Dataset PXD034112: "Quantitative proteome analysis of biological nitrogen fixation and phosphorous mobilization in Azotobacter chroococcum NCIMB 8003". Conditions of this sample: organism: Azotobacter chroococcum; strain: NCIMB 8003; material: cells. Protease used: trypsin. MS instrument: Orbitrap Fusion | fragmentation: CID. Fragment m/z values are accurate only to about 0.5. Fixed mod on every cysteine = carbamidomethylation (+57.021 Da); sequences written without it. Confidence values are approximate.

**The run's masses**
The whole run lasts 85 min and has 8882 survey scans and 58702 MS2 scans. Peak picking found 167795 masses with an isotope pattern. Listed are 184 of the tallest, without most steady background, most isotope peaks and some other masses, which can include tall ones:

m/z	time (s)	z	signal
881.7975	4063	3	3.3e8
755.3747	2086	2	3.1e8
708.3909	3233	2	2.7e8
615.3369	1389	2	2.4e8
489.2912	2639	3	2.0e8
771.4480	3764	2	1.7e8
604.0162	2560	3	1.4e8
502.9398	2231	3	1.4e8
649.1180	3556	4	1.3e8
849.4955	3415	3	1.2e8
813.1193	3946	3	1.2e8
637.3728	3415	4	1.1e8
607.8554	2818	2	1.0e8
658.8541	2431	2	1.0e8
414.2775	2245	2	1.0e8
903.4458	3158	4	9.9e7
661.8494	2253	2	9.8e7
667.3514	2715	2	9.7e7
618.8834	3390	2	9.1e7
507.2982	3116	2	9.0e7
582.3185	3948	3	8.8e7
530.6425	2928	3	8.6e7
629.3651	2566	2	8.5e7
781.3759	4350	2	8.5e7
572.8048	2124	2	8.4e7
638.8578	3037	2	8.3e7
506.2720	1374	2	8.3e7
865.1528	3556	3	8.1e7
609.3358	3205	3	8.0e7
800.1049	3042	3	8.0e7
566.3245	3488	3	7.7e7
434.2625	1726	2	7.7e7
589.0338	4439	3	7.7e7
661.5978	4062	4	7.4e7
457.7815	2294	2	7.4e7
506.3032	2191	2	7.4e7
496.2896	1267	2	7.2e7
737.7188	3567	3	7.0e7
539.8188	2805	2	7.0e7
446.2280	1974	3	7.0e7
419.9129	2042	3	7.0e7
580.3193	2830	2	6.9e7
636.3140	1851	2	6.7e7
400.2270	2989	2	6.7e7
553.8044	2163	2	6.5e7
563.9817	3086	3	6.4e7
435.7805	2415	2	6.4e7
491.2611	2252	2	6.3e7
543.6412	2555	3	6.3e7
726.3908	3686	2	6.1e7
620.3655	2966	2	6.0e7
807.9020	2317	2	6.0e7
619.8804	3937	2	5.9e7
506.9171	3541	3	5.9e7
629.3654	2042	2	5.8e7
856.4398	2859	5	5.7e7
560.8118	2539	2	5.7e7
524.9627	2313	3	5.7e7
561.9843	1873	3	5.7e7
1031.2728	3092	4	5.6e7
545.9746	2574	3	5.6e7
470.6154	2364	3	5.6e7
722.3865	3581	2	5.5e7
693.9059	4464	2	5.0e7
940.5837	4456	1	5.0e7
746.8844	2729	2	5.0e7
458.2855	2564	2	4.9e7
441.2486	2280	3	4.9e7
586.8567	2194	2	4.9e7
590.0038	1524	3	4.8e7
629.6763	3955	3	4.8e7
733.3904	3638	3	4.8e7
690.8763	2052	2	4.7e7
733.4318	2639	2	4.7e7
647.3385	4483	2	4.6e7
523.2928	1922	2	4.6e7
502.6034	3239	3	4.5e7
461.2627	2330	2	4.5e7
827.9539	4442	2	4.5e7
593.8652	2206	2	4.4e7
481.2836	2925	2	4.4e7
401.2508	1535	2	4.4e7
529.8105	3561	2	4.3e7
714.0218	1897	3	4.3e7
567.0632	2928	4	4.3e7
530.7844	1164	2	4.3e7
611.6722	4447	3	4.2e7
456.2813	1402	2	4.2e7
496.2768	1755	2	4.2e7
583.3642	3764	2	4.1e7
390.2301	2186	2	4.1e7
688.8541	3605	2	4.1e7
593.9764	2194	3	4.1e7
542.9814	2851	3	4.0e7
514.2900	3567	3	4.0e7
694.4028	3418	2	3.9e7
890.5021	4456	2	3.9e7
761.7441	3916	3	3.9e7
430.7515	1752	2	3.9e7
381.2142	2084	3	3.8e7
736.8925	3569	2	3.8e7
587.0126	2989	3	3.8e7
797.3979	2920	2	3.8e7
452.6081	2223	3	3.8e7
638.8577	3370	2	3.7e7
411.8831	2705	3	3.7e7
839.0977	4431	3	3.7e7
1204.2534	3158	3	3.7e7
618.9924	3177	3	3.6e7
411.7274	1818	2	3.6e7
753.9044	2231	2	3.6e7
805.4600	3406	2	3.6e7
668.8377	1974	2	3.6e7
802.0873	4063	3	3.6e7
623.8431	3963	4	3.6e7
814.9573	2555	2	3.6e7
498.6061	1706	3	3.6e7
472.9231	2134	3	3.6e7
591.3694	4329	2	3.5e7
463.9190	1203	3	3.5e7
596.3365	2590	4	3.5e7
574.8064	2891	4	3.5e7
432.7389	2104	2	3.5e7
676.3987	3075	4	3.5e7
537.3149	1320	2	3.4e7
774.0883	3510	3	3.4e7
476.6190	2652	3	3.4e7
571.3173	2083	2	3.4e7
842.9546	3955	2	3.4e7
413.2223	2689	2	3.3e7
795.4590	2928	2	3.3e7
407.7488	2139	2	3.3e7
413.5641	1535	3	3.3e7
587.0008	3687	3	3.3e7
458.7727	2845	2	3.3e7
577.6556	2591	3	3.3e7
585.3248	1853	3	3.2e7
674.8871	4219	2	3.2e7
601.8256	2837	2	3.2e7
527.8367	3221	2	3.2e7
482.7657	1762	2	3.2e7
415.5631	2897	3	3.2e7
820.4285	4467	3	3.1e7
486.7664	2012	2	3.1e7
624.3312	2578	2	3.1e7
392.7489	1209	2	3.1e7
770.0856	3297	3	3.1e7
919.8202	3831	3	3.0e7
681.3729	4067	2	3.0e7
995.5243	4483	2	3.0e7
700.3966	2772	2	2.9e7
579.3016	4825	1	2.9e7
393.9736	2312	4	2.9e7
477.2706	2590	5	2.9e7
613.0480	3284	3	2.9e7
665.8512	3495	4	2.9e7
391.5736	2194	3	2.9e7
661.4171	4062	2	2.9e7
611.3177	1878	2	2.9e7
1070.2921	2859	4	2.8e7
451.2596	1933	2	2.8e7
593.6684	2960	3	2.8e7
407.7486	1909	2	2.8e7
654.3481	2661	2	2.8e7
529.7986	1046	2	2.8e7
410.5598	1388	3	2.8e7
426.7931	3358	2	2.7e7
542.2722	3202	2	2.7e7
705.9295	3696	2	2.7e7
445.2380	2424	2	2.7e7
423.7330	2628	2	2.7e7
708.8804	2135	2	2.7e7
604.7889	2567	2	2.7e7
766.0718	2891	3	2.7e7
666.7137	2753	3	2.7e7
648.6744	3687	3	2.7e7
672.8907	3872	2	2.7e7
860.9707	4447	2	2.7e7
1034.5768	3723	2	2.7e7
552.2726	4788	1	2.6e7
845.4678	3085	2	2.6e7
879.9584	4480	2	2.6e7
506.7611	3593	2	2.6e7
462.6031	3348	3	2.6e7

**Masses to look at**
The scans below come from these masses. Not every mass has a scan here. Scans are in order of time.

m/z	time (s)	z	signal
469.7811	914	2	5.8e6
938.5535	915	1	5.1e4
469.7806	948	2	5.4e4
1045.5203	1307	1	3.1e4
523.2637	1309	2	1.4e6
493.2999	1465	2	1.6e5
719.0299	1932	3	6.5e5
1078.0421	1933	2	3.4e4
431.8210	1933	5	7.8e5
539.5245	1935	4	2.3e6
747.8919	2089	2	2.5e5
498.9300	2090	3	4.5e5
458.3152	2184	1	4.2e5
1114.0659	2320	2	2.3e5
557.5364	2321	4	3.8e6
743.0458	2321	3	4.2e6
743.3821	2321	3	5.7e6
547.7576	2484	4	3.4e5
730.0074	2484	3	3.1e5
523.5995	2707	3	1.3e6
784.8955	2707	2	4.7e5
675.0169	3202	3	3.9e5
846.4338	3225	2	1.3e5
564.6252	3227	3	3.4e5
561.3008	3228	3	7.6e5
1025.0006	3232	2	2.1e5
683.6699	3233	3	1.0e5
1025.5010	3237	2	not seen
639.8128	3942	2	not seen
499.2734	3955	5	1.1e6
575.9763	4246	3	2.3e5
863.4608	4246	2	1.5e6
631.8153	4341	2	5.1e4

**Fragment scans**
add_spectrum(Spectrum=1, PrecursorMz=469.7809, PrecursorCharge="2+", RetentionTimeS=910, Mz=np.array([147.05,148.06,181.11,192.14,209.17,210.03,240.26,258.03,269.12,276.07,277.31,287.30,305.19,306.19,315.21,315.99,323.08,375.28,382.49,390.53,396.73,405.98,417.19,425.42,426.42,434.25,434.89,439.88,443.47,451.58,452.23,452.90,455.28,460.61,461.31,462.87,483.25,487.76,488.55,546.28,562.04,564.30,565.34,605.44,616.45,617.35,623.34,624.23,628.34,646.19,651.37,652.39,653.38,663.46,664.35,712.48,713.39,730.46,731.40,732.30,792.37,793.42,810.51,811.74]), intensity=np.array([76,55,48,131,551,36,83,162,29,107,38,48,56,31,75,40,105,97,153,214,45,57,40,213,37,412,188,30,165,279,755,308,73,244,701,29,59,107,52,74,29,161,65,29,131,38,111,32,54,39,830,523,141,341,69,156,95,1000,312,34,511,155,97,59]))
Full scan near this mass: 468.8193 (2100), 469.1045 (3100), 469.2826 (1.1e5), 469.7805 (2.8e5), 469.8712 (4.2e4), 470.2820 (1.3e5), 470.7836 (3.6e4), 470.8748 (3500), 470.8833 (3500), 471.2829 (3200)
Peptide: AHNKLVEK, 99%
Peak annotations: 147.05 y1 +K; 276.07 y2 +E; 375.28 y3 +V; 616.45 y5 +KL; 730.46 y6 +N; 209.17 b2 +AH; 323.08 b3 +N; 564.30 b5 +KL; 663.46 b6 +V; 792.37 b7 +E; 712.48 y6-H2O; 425.42 y7-H2O++; 192.14 b2-NH3; 305.19 b3-H2O; 546.28 b5-H2O; 181.11 a2; 434.25 y7++ or b4-NH3; 565.34 b5 iso1; 617.35 y5 iso1; 664.35 b6 iso1; 713.39 y6-H2O iso1; 731.40 y6 iso1; 793.42 b7 iso1

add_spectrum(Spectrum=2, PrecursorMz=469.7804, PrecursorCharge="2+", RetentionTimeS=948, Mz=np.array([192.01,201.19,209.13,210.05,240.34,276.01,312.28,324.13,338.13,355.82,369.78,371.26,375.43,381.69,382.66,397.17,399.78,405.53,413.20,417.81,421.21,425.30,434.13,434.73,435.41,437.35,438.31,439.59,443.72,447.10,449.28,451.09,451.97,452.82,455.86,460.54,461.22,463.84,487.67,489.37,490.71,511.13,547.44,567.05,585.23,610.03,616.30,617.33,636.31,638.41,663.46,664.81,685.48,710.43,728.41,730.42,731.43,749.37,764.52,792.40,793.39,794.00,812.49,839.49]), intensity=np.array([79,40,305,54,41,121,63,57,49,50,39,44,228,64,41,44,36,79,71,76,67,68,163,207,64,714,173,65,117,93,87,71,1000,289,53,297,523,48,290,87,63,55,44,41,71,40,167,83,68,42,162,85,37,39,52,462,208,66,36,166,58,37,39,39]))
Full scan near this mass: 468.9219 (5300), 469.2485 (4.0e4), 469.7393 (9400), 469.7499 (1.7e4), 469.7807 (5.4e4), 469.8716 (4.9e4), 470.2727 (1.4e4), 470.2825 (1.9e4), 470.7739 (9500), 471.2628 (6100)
Same precursor as scan 1. The peaks in common include that scan's b2, b6, b7, y2, y3, y5 and y6.
Peptide: AHNKLVEK, 99%
Peak annotations: 276.01 y2 +EK; 375.43 y3 +V; 616.30 y5 +KL; 730.42 y6 +N; 434.73 y7++ +H; 209.13 b2 +AH; 451.09 b4 +NK; 663.46 b6 +LV; 792.40 b7 +E; 461.22 parent-H2O++; 617.33 y5 iso1; 731.43 y6 iso1; 793.39 b7 iso1

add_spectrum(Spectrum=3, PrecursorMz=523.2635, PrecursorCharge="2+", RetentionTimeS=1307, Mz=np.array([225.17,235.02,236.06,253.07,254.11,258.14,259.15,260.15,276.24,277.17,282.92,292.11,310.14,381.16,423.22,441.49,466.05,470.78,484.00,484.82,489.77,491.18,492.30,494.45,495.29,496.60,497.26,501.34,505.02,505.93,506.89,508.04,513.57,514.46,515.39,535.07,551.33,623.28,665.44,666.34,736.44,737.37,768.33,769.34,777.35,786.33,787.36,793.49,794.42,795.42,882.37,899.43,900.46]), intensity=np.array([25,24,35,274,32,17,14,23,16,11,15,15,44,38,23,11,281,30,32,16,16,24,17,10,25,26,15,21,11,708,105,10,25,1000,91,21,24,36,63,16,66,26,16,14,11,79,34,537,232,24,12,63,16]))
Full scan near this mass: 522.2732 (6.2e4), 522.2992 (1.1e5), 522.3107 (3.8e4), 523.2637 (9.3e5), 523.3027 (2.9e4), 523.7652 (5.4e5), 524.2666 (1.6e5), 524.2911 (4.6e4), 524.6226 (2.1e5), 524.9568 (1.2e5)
Peptide: DHGANGAYIK, 99%
Peak annotations: 260.15 y2 +IK; 423.22 y3 +Y; 551.33 y5 +GA; 665.44 y6 +N; 736.44 y7 +A; 793.49 y8 +G; 466.05 y9++ +H; 253.07 b2 +DH; 310.14 b3 +G; 381.16 b4 +A; 495.29 b5 +N; 623.28 b7 +GA; 786.33 b8 +Y; 899.43 b9 +I; 235.02 b2-H2O; 236.06 b2-NH3; 225.17 a2; 514.46 parent-H2O++; 666.34 y6 iso1; 737.37 y7 iso1; 787.36 b8 iso1; 794.42 y8 iso1; 900.46 b9 iso1

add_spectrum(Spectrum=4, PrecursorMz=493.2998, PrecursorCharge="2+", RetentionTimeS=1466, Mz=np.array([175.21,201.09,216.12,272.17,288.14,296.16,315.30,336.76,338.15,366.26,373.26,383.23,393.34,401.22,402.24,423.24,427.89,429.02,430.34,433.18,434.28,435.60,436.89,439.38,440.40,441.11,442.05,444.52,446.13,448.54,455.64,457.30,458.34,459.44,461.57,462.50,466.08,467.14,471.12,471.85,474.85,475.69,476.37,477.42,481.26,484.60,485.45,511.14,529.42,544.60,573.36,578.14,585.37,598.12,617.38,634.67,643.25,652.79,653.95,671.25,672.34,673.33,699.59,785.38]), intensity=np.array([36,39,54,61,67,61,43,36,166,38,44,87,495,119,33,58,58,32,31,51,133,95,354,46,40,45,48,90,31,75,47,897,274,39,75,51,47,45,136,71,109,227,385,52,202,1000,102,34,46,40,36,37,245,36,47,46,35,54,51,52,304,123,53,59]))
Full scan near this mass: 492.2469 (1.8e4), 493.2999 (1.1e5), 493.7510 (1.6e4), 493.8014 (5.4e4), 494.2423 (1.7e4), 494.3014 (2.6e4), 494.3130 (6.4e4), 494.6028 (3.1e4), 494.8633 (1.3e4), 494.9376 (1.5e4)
Peptide: none found

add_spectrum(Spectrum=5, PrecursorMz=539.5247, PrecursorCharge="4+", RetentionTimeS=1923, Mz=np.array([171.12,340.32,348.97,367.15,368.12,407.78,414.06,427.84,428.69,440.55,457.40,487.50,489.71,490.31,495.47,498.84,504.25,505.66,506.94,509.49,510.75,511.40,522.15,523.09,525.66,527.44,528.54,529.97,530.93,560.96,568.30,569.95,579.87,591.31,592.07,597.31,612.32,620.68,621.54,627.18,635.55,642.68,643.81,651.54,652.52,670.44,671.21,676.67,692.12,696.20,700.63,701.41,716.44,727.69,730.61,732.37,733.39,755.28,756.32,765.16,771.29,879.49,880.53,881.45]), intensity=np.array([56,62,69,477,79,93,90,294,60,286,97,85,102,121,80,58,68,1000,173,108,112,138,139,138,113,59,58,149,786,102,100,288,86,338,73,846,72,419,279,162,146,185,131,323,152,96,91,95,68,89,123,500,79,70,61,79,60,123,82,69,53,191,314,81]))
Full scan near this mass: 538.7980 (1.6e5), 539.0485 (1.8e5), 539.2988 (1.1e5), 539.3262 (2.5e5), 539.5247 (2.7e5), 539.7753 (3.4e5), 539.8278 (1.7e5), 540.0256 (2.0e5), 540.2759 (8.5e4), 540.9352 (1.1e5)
Peptide: GGHDPYKVYAAYHQAVNHK, 99%
Peak annotations: 568.30 y5; 696.20 y6 +Q; 498.84 y8++ +YH; 569.95 y10++ +AA; 651.54 y11++ +Y; 765.16 y13++ +KV; 597.31 y15+++ +PY; 635.55 y16+++ +D; 367.15 b4; 627.18 b6 +PY; 755.28 b7 +K; 427.84 b8++ +V; 509.49 b9++ +Y; 730.61 b13++; 487.50 b13+++; 879.49 b16++ +QAV; 670.44 b18+++ +NH; 368.12 b4 iso1

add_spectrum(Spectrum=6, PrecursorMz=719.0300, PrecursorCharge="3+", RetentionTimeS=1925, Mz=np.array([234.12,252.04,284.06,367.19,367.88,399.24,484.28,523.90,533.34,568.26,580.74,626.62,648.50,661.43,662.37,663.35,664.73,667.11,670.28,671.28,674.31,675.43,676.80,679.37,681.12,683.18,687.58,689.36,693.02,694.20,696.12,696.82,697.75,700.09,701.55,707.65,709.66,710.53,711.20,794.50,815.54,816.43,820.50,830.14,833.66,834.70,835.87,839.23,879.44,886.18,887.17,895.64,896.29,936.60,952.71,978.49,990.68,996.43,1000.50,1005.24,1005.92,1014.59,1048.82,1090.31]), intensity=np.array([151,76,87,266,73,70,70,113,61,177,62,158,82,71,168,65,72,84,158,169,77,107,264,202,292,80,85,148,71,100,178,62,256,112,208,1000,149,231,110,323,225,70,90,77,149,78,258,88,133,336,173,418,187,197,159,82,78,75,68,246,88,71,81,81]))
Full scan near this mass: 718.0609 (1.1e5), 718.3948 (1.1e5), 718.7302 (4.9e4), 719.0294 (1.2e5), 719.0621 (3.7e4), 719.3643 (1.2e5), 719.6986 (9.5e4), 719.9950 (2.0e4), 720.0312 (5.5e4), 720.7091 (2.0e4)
The same neutral mass as scan 5, at another charge and at about the same time. Recurring here: that scan's b4, b16++ and y5.
Peptide: GGHDPYKVYAAYHQAVNHK, 99%
Peak annotations: 284.06 y2 +HK; 568.26 y5 +AVN; 996.43 y8 +YHQ; 952.71 y16++; 681.12 y17+++ +H; 252.04 b3 +GGH; 367.19 b4 +D; 794.50 b14++; 830.14 b15++ +A; 879.44 b16++ +V; 936.60 b17++ +N; 1005.24 b18++ +H; 679.37 y6-NH3; 978.49 y8-H2O; 234.12 b3-H2O; 1000.50 b9-NH3

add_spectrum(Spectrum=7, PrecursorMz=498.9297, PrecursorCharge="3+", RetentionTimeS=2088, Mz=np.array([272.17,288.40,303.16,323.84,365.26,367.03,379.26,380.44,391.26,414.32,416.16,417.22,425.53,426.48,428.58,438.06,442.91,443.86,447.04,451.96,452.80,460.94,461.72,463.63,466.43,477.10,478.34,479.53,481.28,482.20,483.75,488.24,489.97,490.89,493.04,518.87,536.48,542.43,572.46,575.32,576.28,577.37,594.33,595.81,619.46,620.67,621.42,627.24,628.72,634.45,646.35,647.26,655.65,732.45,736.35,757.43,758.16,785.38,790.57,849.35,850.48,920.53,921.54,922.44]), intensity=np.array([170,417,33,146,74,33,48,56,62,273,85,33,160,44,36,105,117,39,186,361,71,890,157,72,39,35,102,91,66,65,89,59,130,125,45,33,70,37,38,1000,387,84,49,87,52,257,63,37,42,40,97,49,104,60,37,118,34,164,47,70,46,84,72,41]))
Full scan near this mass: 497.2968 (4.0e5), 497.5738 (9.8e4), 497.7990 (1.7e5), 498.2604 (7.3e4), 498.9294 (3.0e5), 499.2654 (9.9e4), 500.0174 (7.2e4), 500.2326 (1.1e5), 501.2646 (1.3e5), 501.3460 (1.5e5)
Peptide: YRESLSIAPSSER, 99%
Peak annotations: 391.26 y3 +SER; 478.34 y4 +S; 575.32 y5 +P; 288.40 y5++; 646.35 y6 +A; 323.84 y6++; 380.44 y7++ +I; 736.35 b6; 849.35 b7 +I; 425.53 b7++; 920.53 b8 +A; 460.94 b8++; 303.16 b2-NH3; 451.96 b8-H2O++; 576.28 y5 iso1; 647.26 y6 iso1; 850.48 b7 iso1

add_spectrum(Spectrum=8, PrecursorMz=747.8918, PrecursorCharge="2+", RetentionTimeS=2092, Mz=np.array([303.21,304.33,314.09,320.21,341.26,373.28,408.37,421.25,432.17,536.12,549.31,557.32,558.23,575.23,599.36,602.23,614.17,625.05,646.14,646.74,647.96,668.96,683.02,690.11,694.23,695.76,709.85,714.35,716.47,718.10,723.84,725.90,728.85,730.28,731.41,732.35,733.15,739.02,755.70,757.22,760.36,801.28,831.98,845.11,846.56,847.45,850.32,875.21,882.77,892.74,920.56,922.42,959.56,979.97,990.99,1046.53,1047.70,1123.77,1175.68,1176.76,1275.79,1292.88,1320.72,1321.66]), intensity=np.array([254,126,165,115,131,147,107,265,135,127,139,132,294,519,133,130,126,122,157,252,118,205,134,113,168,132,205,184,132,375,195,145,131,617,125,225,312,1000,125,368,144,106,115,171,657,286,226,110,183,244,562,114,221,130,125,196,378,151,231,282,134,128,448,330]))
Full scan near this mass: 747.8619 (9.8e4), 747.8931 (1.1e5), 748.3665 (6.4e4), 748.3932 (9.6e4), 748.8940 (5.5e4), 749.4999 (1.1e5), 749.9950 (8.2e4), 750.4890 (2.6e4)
Peptide: YRESLSIAPSSER, 99%
Peak annotations: 575.23 y5; 846.56 y8 +SIA; 959.56 y9 +L; 1046.53 y10 +S; 1175.68 y11 +E; 320.21 b2 +YR; 920.56 b8; 1320.72 b12; 373.28 y3-H2O; 557.32 y5-H2O; 303.21 b2-NH3; 432.17 b3-NH3; 421.25 a3; 739.02 parent-H2O++; 847.45 y8 iso1; 1321.66 b12 iso1

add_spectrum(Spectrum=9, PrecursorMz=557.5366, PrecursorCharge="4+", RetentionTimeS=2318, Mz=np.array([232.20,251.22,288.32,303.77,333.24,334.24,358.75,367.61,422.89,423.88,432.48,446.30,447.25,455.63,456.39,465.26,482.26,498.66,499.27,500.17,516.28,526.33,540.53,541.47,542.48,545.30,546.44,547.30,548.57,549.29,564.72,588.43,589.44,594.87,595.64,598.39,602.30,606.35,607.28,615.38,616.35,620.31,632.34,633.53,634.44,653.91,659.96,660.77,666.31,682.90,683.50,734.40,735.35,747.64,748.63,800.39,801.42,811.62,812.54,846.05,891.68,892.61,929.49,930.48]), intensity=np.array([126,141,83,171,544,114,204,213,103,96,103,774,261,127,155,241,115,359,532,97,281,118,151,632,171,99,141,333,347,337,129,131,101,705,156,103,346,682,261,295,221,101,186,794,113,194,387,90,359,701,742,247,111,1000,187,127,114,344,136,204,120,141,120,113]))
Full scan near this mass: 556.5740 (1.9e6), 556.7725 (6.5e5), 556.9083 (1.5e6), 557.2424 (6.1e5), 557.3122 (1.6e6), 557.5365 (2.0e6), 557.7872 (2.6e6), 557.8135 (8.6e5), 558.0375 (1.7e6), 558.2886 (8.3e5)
Peptide: LHPGQKPEQSYVEQCLTGR, 99%
Peak annotations: 232.20 y2 +GR; 333.24 y3 +T; 446.30 y4 +L; 606.35 y5 +C; 734.40 y6 +Q; 432.48 y7++ +E; 659.96 y17+++; 251.22 b2 +LH; 633.53 b11++; 682.90 b12++ +V; 747.64 b13++ +E; 498.66 b13+++; 811.62 b14++ +Q; 541.47 b14+++; 891.68 b15++ +C; 594.87 b15+++; 666.31 b17+++ +LT; 516.28 b5-NH3; 447.25 y4 iso1; 607.28 y5 iso1

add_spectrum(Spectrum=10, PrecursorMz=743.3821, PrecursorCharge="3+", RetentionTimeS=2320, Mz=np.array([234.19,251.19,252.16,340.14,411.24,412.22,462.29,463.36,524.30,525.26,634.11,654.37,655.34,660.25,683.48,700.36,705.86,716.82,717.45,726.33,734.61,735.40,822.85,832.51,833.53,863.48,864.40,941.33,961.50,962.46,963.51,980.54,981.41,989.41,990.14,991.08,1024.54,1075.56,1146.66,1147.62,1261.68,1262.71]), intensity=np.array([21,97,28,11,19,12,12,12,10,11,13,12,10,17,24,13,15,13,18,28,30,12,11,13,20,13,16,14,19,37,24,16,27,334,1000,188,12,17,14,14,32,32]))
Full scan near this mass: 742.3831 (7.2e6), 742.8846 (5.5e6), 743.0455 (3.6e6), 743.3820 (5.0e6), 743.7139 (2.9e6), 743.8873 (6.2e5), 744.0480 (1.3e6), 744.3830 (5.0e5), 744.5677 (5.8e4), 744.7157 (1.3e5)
Peptide: LHPGQKPEQSYVEQCLTGR as its M+1 isotope, 80%
Peak annotations: 734.61 y6; 962.46 y8 +VE; 989.41 y17++; 251.19 b2 +LH; 726.33 y12-H2O++; 234.19 b2-NH3; 963.51 y8 iso1

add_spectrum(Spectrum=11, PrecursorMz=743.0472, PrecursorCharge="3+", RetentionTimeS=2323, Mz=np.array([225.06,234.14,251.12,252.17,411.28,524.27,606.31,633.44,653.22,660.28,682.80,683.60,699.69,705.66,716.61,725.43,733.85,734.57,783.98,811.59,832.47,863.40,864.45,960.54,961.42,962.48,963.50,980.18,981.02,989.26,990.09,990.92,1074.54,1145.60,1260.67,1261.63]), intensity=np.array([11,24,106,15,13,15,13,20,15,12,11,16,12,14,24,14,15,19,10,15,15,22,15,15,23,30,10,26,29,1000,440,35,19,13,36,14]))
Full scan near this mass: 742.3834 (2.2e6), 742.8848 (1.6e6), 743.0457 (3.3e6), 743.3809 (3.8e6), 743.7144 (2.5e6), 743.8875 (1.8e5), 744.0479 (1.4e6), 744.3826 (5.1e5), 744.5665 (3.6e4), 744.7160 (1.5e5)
Peptide: LHPGQKPEQSYVEQCLTGR, 90%
Peak annotations: 863.40 y7; 962.48 y8 +V; 989.26 y17++; 251.12 b2 +LH; 980.18 y17-H2O++; 234.14 b2-NH3; 864.45 y7 iso1; 963.50 y8 iso1

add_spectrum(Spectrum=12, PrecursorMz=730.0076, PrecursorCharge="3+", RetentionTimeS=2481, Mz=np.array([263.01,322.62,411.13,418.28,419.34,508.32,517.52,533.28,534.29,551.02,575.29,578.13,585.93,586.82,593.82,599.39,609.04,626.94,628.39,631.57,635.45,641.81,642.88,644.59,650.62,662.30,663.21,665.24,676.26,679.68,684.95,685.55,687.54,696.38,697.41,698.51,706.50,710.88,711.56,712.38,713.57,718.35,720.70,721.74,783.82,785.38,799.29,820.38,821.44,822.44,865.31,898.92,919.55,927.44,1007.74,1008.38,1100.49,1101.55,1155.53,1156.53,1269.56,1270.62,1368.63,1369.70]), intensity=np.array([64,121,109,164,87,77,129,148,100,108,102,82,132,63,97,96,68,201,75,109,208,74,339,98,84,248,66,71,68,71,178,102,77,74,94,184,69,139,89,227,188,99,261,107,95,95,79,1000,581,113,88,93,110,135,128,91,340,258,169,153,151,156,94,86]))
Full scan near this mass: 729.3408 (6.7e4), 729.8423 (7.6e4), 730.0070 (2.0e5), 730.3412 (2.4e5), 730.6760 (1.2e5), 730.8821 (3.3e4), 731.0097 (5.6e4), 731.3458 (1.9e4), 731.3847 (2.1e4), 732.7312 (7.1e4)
Peptide: FDEYRTDLDNVSAEDKDR, 99%
Peak annotations: 418.28 y3 +KDR; 533.28 y4 +D; 662.30 y5 +E; 820.38 y7 +SA; 919.55 y8 +V; 517.52 y9++ +N; 631.57 y11++ +LD; 898.92 y15++; 642.88 y16+++ +E; 263.01 b2 +FD; 927.44 b7; 1155.53 b9 +LD; 578.13 b9++; 1269.56 b10 +N; 635.45 b10++; 1368.63 b11 +V; 684.95 b11++; 1007.74 b17++; 508.32 y9-H2O++; 663.21 y5 iso1; 821.44 y7 iso1; 1156.53 b9 iso1; 1369.70 b11 iso1

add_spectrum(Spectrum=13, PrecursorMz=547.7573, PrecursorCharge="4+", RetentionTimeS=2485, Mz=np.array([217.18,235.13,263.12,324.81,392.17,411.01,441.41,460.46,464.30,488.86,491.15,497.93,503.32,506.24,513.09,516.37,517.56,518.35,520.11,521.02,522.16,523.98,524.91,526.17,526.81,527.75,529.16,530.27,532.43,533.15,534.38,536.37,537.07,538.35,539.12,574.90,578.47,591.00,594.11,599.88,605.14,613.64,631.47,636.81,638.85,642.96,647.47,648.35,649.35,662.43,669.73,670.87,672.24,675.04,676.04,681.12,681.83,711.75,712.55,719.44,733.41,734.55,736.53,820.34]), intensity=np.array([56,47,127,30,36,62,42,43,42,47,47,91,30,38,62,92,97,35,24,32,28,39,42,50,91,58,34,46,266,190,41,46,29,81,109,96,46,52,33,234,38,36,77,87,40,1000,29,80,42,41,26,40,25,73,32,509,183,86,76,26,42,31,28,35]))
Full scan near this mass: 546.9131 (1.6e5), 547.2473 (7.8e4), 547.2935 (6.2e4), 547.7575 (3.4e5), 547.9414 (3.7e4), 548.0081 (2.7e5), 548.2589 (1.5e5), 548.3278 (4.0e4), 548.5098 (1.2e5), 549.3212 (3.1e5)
The same neutral mass as scan 12, in a different charge state and at about the same time. Recurring here: that scan's b2, y4, y5, y7, y9++ and y16+++.
Peptide: FDEYRTDLDNVSAEDKDR, 99%
Peak annotations: 533.15 y4; 662.43 y5 +E; 733.41 y6 +A; 820.34 y7 +S; 517.56 y9++ +NV; 574.90 y10++ +D; 599.88 y15+++; 642.96 y16+++ +E; 681.12 y17+++ +D; 263.12 b2 +FD; 392.17 b3 +E; 516.37 y4-NH3; 235.13 a2

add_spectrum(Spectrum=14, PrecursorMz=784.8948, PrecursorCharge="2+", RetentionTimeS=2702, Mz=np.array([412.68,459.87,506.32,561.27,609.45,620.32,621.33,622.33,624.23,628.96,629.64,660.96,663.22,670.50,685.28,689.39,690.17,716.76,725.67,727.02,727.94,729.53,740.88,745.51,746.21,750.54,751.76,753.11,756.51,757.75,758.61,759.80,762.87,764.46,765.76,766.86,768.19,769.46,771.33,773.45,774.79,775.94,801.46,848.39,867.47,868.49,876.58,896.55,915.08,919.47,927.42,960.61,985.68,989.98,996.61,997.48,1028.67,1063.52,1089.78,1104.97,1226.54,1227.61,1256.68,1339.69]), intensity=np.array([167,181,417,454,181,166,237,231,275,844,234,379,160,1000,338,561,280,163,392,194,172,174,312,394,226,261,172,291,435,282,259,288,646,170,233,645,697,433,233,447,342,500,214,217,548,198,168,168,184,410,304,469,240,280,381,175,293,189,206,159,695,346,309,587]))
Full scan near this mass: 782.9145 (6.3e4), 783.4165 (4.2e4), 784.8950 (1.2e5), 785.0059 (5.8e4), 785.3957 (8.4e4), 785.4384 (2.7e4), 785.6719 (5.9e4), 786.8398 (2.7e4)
Peptide: TQLTEEVFDCAKK, 99%
Peak annotations: 506.32 y4; 621.33 y5 +D; 867.47 y7 +VF; 996.61 y8 +E; 1226.54 y10 +TE; 1339.69 y11 +L; 670.50 y11++; 801.46 b7; 1063.52 b9 +FD; 775.94 parent-H2O++; 868.49 y7 iso1; 997.48 y8 iso1; 1227.61 y10 iso1

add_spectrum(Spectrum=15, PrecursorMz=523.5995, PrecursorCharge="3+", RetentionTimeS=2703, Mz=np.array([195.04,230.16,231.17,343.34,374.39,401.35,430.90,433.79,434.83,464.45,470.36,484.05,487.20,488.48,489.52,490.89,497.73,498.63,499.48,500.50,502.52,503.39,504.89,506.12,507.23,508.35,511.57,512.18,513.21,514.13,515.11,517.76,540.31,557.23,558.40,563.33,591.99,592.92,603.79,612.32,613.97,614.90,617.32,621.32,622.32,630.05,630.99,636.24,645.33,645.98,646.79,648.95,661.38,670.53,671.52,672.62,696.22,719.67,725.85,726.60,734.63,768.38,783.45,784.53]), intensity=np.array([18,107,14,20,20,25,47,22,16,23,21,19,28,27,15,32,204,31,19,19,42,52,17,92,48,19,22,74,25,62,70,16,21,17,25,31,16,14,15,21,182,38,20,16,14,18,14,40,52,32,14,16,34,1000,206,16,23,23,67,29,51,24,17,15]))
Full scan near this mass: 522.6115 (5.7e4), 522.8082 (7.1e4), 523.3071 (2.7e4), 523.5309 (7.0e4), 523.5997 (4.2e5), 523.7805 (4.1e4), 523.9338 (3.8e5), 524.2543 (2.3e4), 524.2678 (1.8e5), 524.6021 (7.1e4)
Peptide: TQLTEEVFDCAKK, 99%
Peak annotations: 506.12 y4; 768.38 y6 +FD; 563.33 y9++ +EEV; 613.97 y10++ +T; 670.53 y11++ +L; 230.16 b2 +TQ

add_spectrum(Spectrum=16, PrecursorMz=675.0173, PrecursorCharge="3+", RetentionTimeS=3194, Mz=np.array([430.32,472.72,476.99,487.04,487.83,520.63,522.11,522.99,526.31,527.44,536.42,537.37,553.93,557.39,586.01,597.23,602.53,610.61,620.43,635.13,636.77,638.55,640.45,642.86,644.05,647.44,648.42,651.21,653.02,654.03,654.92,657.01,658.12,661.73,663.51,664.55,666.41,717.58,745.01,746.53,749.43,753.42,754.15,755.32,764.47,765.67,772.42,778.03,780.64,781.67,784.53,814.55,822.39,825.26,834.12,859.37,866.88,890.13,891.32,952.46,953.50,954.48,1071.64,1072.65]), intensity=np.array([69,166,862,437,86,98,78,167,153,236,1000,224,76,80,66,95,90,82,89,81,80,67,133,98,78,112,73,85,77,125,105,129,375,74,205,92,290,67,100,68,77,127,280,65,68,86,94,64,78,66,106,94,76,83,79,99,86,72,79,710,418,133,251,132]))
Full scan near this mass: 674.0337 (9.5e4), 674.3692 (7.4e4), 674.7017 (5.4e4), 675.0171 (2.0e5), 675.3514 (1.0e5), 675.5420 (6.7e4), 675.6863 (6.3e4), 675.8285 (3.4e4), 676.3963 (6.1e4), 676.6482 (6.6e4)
Peptide: QRTIACEIVPAVCGSSFK, 70%
Peak annotations: 784.53 y7; 952.46 y9 +PA; 476.99 y9++; 526.31 y10++ +V; 647.44 y12++ +EI; 859.37 b7; 430.32 b7++; 487.04 b8++ +I; 1071.64 b9 +V; 536.42 b9++; 620.43 b11++ +PA; 527.44 b9-H2O++; 953.50 y9 iso1; 1072.65 b9 iso1

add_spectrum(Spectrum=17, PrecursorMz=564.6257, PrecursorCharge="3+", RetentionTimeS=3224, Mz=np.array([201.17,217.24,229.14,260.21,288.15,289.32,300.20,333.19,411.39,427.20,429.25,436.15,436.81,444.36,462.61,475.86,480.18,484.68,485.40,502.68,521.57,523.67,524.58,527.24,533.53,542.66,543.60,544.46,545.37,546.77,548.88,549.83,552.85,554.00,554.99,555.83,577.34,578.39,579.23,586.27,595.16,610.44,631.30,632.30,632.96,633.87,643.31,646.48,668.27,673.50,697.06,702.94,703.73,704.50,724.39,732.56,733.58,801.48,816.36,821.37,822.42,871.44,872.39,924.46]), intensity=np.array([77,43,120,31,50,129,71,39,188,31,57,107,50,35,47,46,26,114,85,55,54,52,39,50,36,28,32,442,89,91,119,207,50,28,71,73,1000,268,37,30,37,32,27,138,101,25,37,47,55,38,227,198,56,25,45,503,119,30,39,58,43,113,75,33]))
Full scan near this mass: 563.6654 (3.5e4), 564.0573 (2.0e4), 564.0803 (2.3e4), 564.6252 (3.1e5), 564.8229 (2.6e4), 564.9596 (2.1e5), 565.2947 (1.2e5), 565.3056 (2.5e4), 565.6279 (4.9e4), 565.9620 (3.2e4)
Peptide: DLAEGKEQPFPFASR, 99%
Peak annotations: 333.19 y3 +ASR; 480.18 y4 +F; 577.34 y5 +P; 289.32 y5++; 724.39 y6 +F; 821.37 y7 +P; 411.39 y7++; 632.30 y11++; 697.06 y12++ +E; 732.56 y13++ +A; 229.14 b2 +DL; 300.20 b3 +A; 429.25 b4 +E; 871.44 b8; 436.15 b8++; 484.68 b9++ +P; 201.17 a2; 578.39 y5 iso1; 872.39 b8 iso1

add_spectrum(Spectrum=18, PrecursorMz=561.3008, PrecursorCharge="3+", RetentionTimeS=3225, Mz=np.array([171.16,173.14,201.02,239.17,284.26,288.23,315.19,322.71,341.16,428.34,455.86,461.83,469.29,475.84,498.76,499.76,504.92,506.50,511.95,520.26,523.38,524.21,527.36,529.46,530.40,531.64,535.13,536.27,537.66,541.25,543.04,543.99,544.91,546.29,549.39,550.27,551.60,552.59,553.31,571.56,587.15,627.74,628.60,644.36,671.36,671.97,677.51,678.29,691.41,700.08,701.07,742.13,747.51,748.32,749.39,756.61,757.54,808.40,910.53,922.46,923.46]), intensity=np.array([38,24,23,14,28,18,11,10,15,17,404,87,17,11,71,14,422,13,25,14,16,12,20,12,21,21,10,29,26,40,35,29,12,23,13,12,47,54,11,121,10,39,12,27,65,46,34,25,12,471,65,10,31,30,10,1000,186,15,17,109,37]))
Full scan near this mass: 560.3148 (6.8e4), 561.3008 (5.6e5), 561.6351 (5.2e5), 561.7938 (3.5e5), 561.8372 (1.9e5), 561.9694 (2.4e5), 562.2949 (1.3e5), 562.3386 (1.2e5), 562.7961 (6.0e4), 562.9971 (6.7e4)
Peptide: AVIGSLGFEAADRYGR, 99%
Peak annotations: 543.04 y9++; 571.56 y10++ +G; 671.36 y12++ +SL; 700.08 y13++ +G; 756.61 y14++ +I; 504.92 y14+++; 171.16 b2 +AV; 284.26 b3 +I; 541.25 b6 +GSL; 644.36 b13++

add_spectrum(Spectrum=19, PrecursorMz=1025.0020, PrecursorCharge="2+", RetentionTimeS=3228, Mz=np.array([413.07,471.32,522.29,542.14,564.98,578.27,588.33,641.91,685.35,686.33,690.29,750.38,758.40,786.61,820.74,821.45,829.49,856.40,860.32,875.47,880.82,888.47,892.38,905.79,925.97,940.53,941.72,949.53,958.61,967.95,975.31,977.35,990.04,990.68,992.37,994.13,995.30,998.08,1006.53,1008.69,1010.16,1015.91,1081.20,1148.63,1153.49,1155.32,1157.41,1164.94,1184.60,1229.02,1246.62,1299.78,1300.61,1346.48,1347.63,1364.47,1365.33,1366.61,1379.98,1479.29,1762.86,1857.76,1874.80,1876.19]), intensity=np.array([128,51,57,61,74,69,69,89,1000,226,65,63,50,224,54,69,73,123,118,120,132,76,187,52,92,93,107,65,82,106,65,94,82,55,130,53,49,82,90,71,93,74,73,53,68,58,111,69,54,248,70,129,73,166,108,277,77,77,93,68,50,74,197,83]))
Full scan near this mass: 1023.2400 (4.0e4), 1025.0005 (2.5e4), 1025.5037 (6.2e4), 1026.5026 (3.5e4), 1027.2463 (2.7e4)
Peptide: AFEELCAAQDQTPSQVVR, 90%
Peak annotations: 588.33 y5; 685.35 y6 +P; 786.61 y7 +T; 1157.41 y10 +QDQ; 1299.78 y12 +AA; 750.38 b6; 821.45 b7 +A; 892.38 b8 +A; 1364.47 b12; 1874.80 b17; 1246.62 b11-NH3; 1346.48 b12-H2O; 1857.76 b17-NH3; 992.37 a9; 1015.91 parent-H2O++; 686.33 y6 iso1; 1300.61 y12 iso1; 1365.33 b12 iso1

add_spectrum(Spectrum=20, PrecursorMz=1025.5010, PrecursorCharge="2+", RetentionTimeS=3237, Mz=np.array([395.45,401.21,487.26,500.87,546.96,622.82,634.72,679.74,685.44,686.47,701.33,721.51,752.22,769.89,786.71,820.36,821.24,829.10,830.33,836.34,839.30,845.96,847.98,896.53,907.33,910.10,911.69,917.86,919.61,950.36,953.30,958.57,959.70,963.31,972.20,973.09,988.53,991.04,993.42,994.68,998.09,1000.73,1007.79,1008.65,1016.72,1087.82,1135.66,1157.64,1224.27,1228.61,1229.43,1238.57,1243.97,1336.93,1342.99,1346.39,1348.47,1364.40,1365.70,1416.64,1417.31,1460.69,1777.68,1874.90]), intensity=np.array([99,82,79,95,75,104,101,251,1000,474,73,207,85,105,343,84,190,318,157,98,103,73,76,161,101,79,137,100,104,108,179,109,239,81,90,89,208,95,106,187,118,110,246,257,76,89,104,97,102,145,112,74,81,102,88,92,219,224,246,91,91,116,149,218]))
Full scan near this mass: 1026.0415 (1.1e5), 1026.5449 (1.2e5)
Peptide: AFEELCAAQDQTPSQVVR as its M+1 isotope, 75%
Peak annotations: 685.44 y6; 1157.64 y10; 1228.61 y11 +A; 821.24 b7; 1135.66 b10 +AQD; 1364.40 b12 +QT; 1874.90 b17; 896.53 y8-H2O; 721.51 y13-H2O++; 786.71 y7 or y14++; 686.47 y6 iso1; 1229.43 y11 iso1

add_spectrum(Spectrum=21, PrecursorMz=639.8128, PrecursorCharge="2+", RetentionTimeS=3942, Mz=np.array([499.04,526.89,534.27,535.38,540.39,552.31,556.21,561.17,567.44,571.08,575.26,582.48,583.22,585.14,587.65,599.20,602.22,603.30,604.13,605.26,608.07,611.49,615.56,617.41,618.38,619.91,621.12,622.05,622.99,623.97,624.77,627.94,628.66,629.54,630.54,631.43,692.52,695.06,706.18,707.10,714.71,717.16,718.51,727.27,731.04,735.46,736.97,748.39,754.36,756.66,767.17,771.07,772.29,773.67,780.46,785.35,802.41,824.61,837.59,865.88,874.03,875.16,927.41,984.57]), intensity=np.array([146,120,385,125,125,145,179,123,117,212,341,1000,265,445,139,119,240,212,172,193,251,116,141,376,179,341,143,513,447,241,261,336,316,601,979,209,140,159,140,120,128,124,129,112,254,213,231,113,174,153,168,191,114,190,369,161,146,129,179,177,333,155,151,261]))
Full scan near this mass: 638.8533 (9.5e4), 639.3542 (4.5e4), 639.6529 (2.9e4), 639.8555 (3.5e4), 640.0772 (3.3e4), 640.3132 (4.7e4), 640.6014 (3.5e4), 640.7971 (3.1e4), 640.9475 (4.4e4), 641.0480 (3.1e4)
Peptide: M[+15.9949]FGFFVGQAMK, 99%
Peak annotations: 534.27 y5; 780.46 y7 +FV; 927.41 y8 +F; 984.57 y9 +G; 802.41 b7; 727.27 b6-H2O; 630.54 parent-H2O++; 535.38 y5 iso1

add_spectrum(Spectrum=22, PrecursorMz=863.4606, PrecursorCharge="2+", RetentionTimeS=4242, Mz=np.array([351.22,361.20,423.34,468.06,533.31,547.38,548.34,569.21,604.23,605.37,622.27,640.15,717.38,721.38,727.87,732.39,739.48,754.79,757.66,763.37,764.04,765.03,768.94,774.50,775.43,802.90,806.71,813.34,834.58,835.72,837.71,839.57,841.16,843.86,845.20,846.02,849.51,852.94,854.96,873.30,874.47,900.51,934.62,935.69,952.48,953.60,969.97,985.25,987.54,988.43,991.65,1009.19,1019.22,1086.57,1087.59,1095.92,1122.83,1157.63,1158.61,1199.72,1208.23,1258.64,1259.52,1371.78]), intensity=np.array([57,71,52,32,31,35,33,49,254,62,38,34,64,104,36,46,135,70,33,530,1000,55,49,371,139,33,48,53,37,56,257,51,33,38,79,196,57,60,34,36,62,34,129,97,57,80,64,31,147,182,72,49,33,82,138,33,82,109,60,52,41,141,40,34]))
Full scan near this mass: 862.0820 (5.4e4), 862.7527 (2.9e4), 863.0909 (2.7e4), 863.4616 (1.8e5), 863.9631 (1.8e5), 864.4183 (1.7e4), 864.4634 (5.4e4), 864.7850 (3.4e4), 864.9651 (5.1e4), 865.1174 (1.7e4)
Peptide: EAPGLTAVNVGLGWDAR, 99%
Peak annotations: 361.20 y3 +DAR; 547.38 y4 +W; 604.23 y5 +G; 717.38 y6 +L; 774.50 y7 +G; 987.54 y9 +NV; 1086.57 y10 +V; 1157.63 y11 +A; 1258.64 y12 +T; 1371.78 y13 +L; 763.37 y15++ +PG; 569.21 b6; 739.48 b8 +AV; 952.48 b10 +NV; 1122.83 b12 +GL; 622.27 b7-H2O; 721.38 b8-H2O; 934.62 b10-H2O; 991.65 b11-H2O; 605.37 y5 iso1; 775.43 y7 iso1; 935.69 b10-H2O iso1; 1158.61 y11 iso1; 1259.52 y12 iso1

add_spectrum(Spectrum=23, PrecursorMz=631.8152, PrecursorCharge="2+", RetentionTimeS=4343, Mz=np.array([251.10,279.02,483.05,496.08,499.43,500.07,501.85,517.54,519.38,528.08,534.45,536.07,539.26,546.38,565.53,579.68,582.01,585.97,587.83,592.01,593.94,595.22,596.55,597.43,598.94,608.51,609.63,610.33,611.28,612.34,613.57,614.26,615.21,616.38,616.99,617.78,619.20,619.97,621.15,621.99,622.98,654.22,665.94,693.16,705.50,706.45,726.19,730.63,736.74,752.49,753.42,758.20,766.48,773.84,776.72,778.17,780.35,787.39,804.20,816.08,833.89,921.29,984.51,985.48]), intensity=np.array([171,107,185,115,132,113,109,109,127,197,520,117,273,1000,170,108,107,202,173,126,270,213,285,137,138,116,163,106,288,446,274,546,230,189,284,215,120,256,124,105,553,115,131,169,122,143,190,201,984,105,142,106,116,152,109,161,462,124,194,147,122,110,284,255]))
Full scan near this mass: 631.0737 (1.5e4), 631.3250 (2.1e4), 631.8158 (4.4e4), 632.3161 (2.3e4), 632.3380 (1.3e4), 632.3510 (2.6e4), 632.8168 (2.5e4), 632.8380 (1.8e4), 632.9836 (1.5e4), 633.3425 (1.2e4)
Against scan 21, this peptide measures about 16.00 Da lighter. Shared peaks include scan 21's y5, y7 and y9.
Peptide: MFGFFVGQAMK, 90%
Peak annotations: 534.45 y5; 780.35 y7 +FV; 984.51 y9 +GF; 279.02 b2 +MF; 483.05 b4 +GF; 612.34 b5-H2O; 251.10 a2; 622.98 parent-H2O++

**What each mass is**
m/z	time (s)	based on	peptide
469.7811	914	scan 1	AHNKLVEK
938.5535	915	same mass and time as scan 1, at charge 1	AHNKLVEK
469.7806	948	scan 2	AHNKLVEK
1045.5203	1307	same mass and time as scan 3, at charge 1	DHGANGAYIK
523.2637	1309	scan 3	DHGANGAYIK
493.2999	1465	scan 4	not assigned
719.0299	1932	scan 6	GGHDPYKVYAAYHQAVNHK
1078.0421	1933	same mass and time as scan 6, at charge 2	GGHDPYKVYAAYHQAVNHK
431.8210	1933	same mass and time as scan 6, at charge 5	GGHDPYKVYAAYHQAVNHK
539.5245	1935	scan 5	GGHDPYKVYAAYHQAVNHK
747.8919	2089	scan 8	YRESLSIAPSSER
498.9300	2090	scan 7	YRESLSIAPSSER
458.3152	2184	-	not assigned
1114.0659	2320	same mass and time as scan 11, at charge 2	LHPGQKPEQSYVEQCLTGR
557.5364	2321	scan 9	LHPGQKPEQSYVEQCLTGR
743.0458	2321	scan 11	LHPGQKPEQSYVEQCLTGR
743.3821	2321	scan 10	LHPGQKPEQSYVEQCLTGR as its M+1 isotope (uncertain)
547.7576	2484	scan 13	FDEYRTDLDNVSAEDKDR
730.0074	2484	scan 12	FDEYRTDLDNVSAEDKDR
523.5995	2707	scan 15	TQLTEEVFDCAKK
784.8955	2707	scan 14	TQLTEEVFDCAKK
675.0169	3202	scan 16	QRTIACEIVPAVCGSSFK (uncertain)
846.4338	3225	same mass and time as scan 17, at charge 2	DLAEGKEQPFPFASR
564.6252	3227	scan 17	DLAEGKEQPFPFASR
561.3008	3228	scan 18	AVIGSLGFEAADRYGR
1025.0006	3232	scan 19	AFEELCAAQDQTPSQVVR
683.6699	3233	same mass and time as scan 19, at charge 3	AFEELCAAQDQTPSQVVR
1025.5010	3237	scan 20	AFEELCAAQDQTPSQVVR as its M+1 isotope (uncertain)
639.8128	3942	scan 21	M[+15.9949]FGFFVGQAMK
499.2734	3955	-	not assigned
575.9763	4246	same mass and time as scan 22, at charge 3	EAPGLTAVNVGLGWDAR
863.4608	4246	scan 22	EAPGLTAVNVGLGWDAR
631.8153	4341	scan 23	MFGFFVGQAMK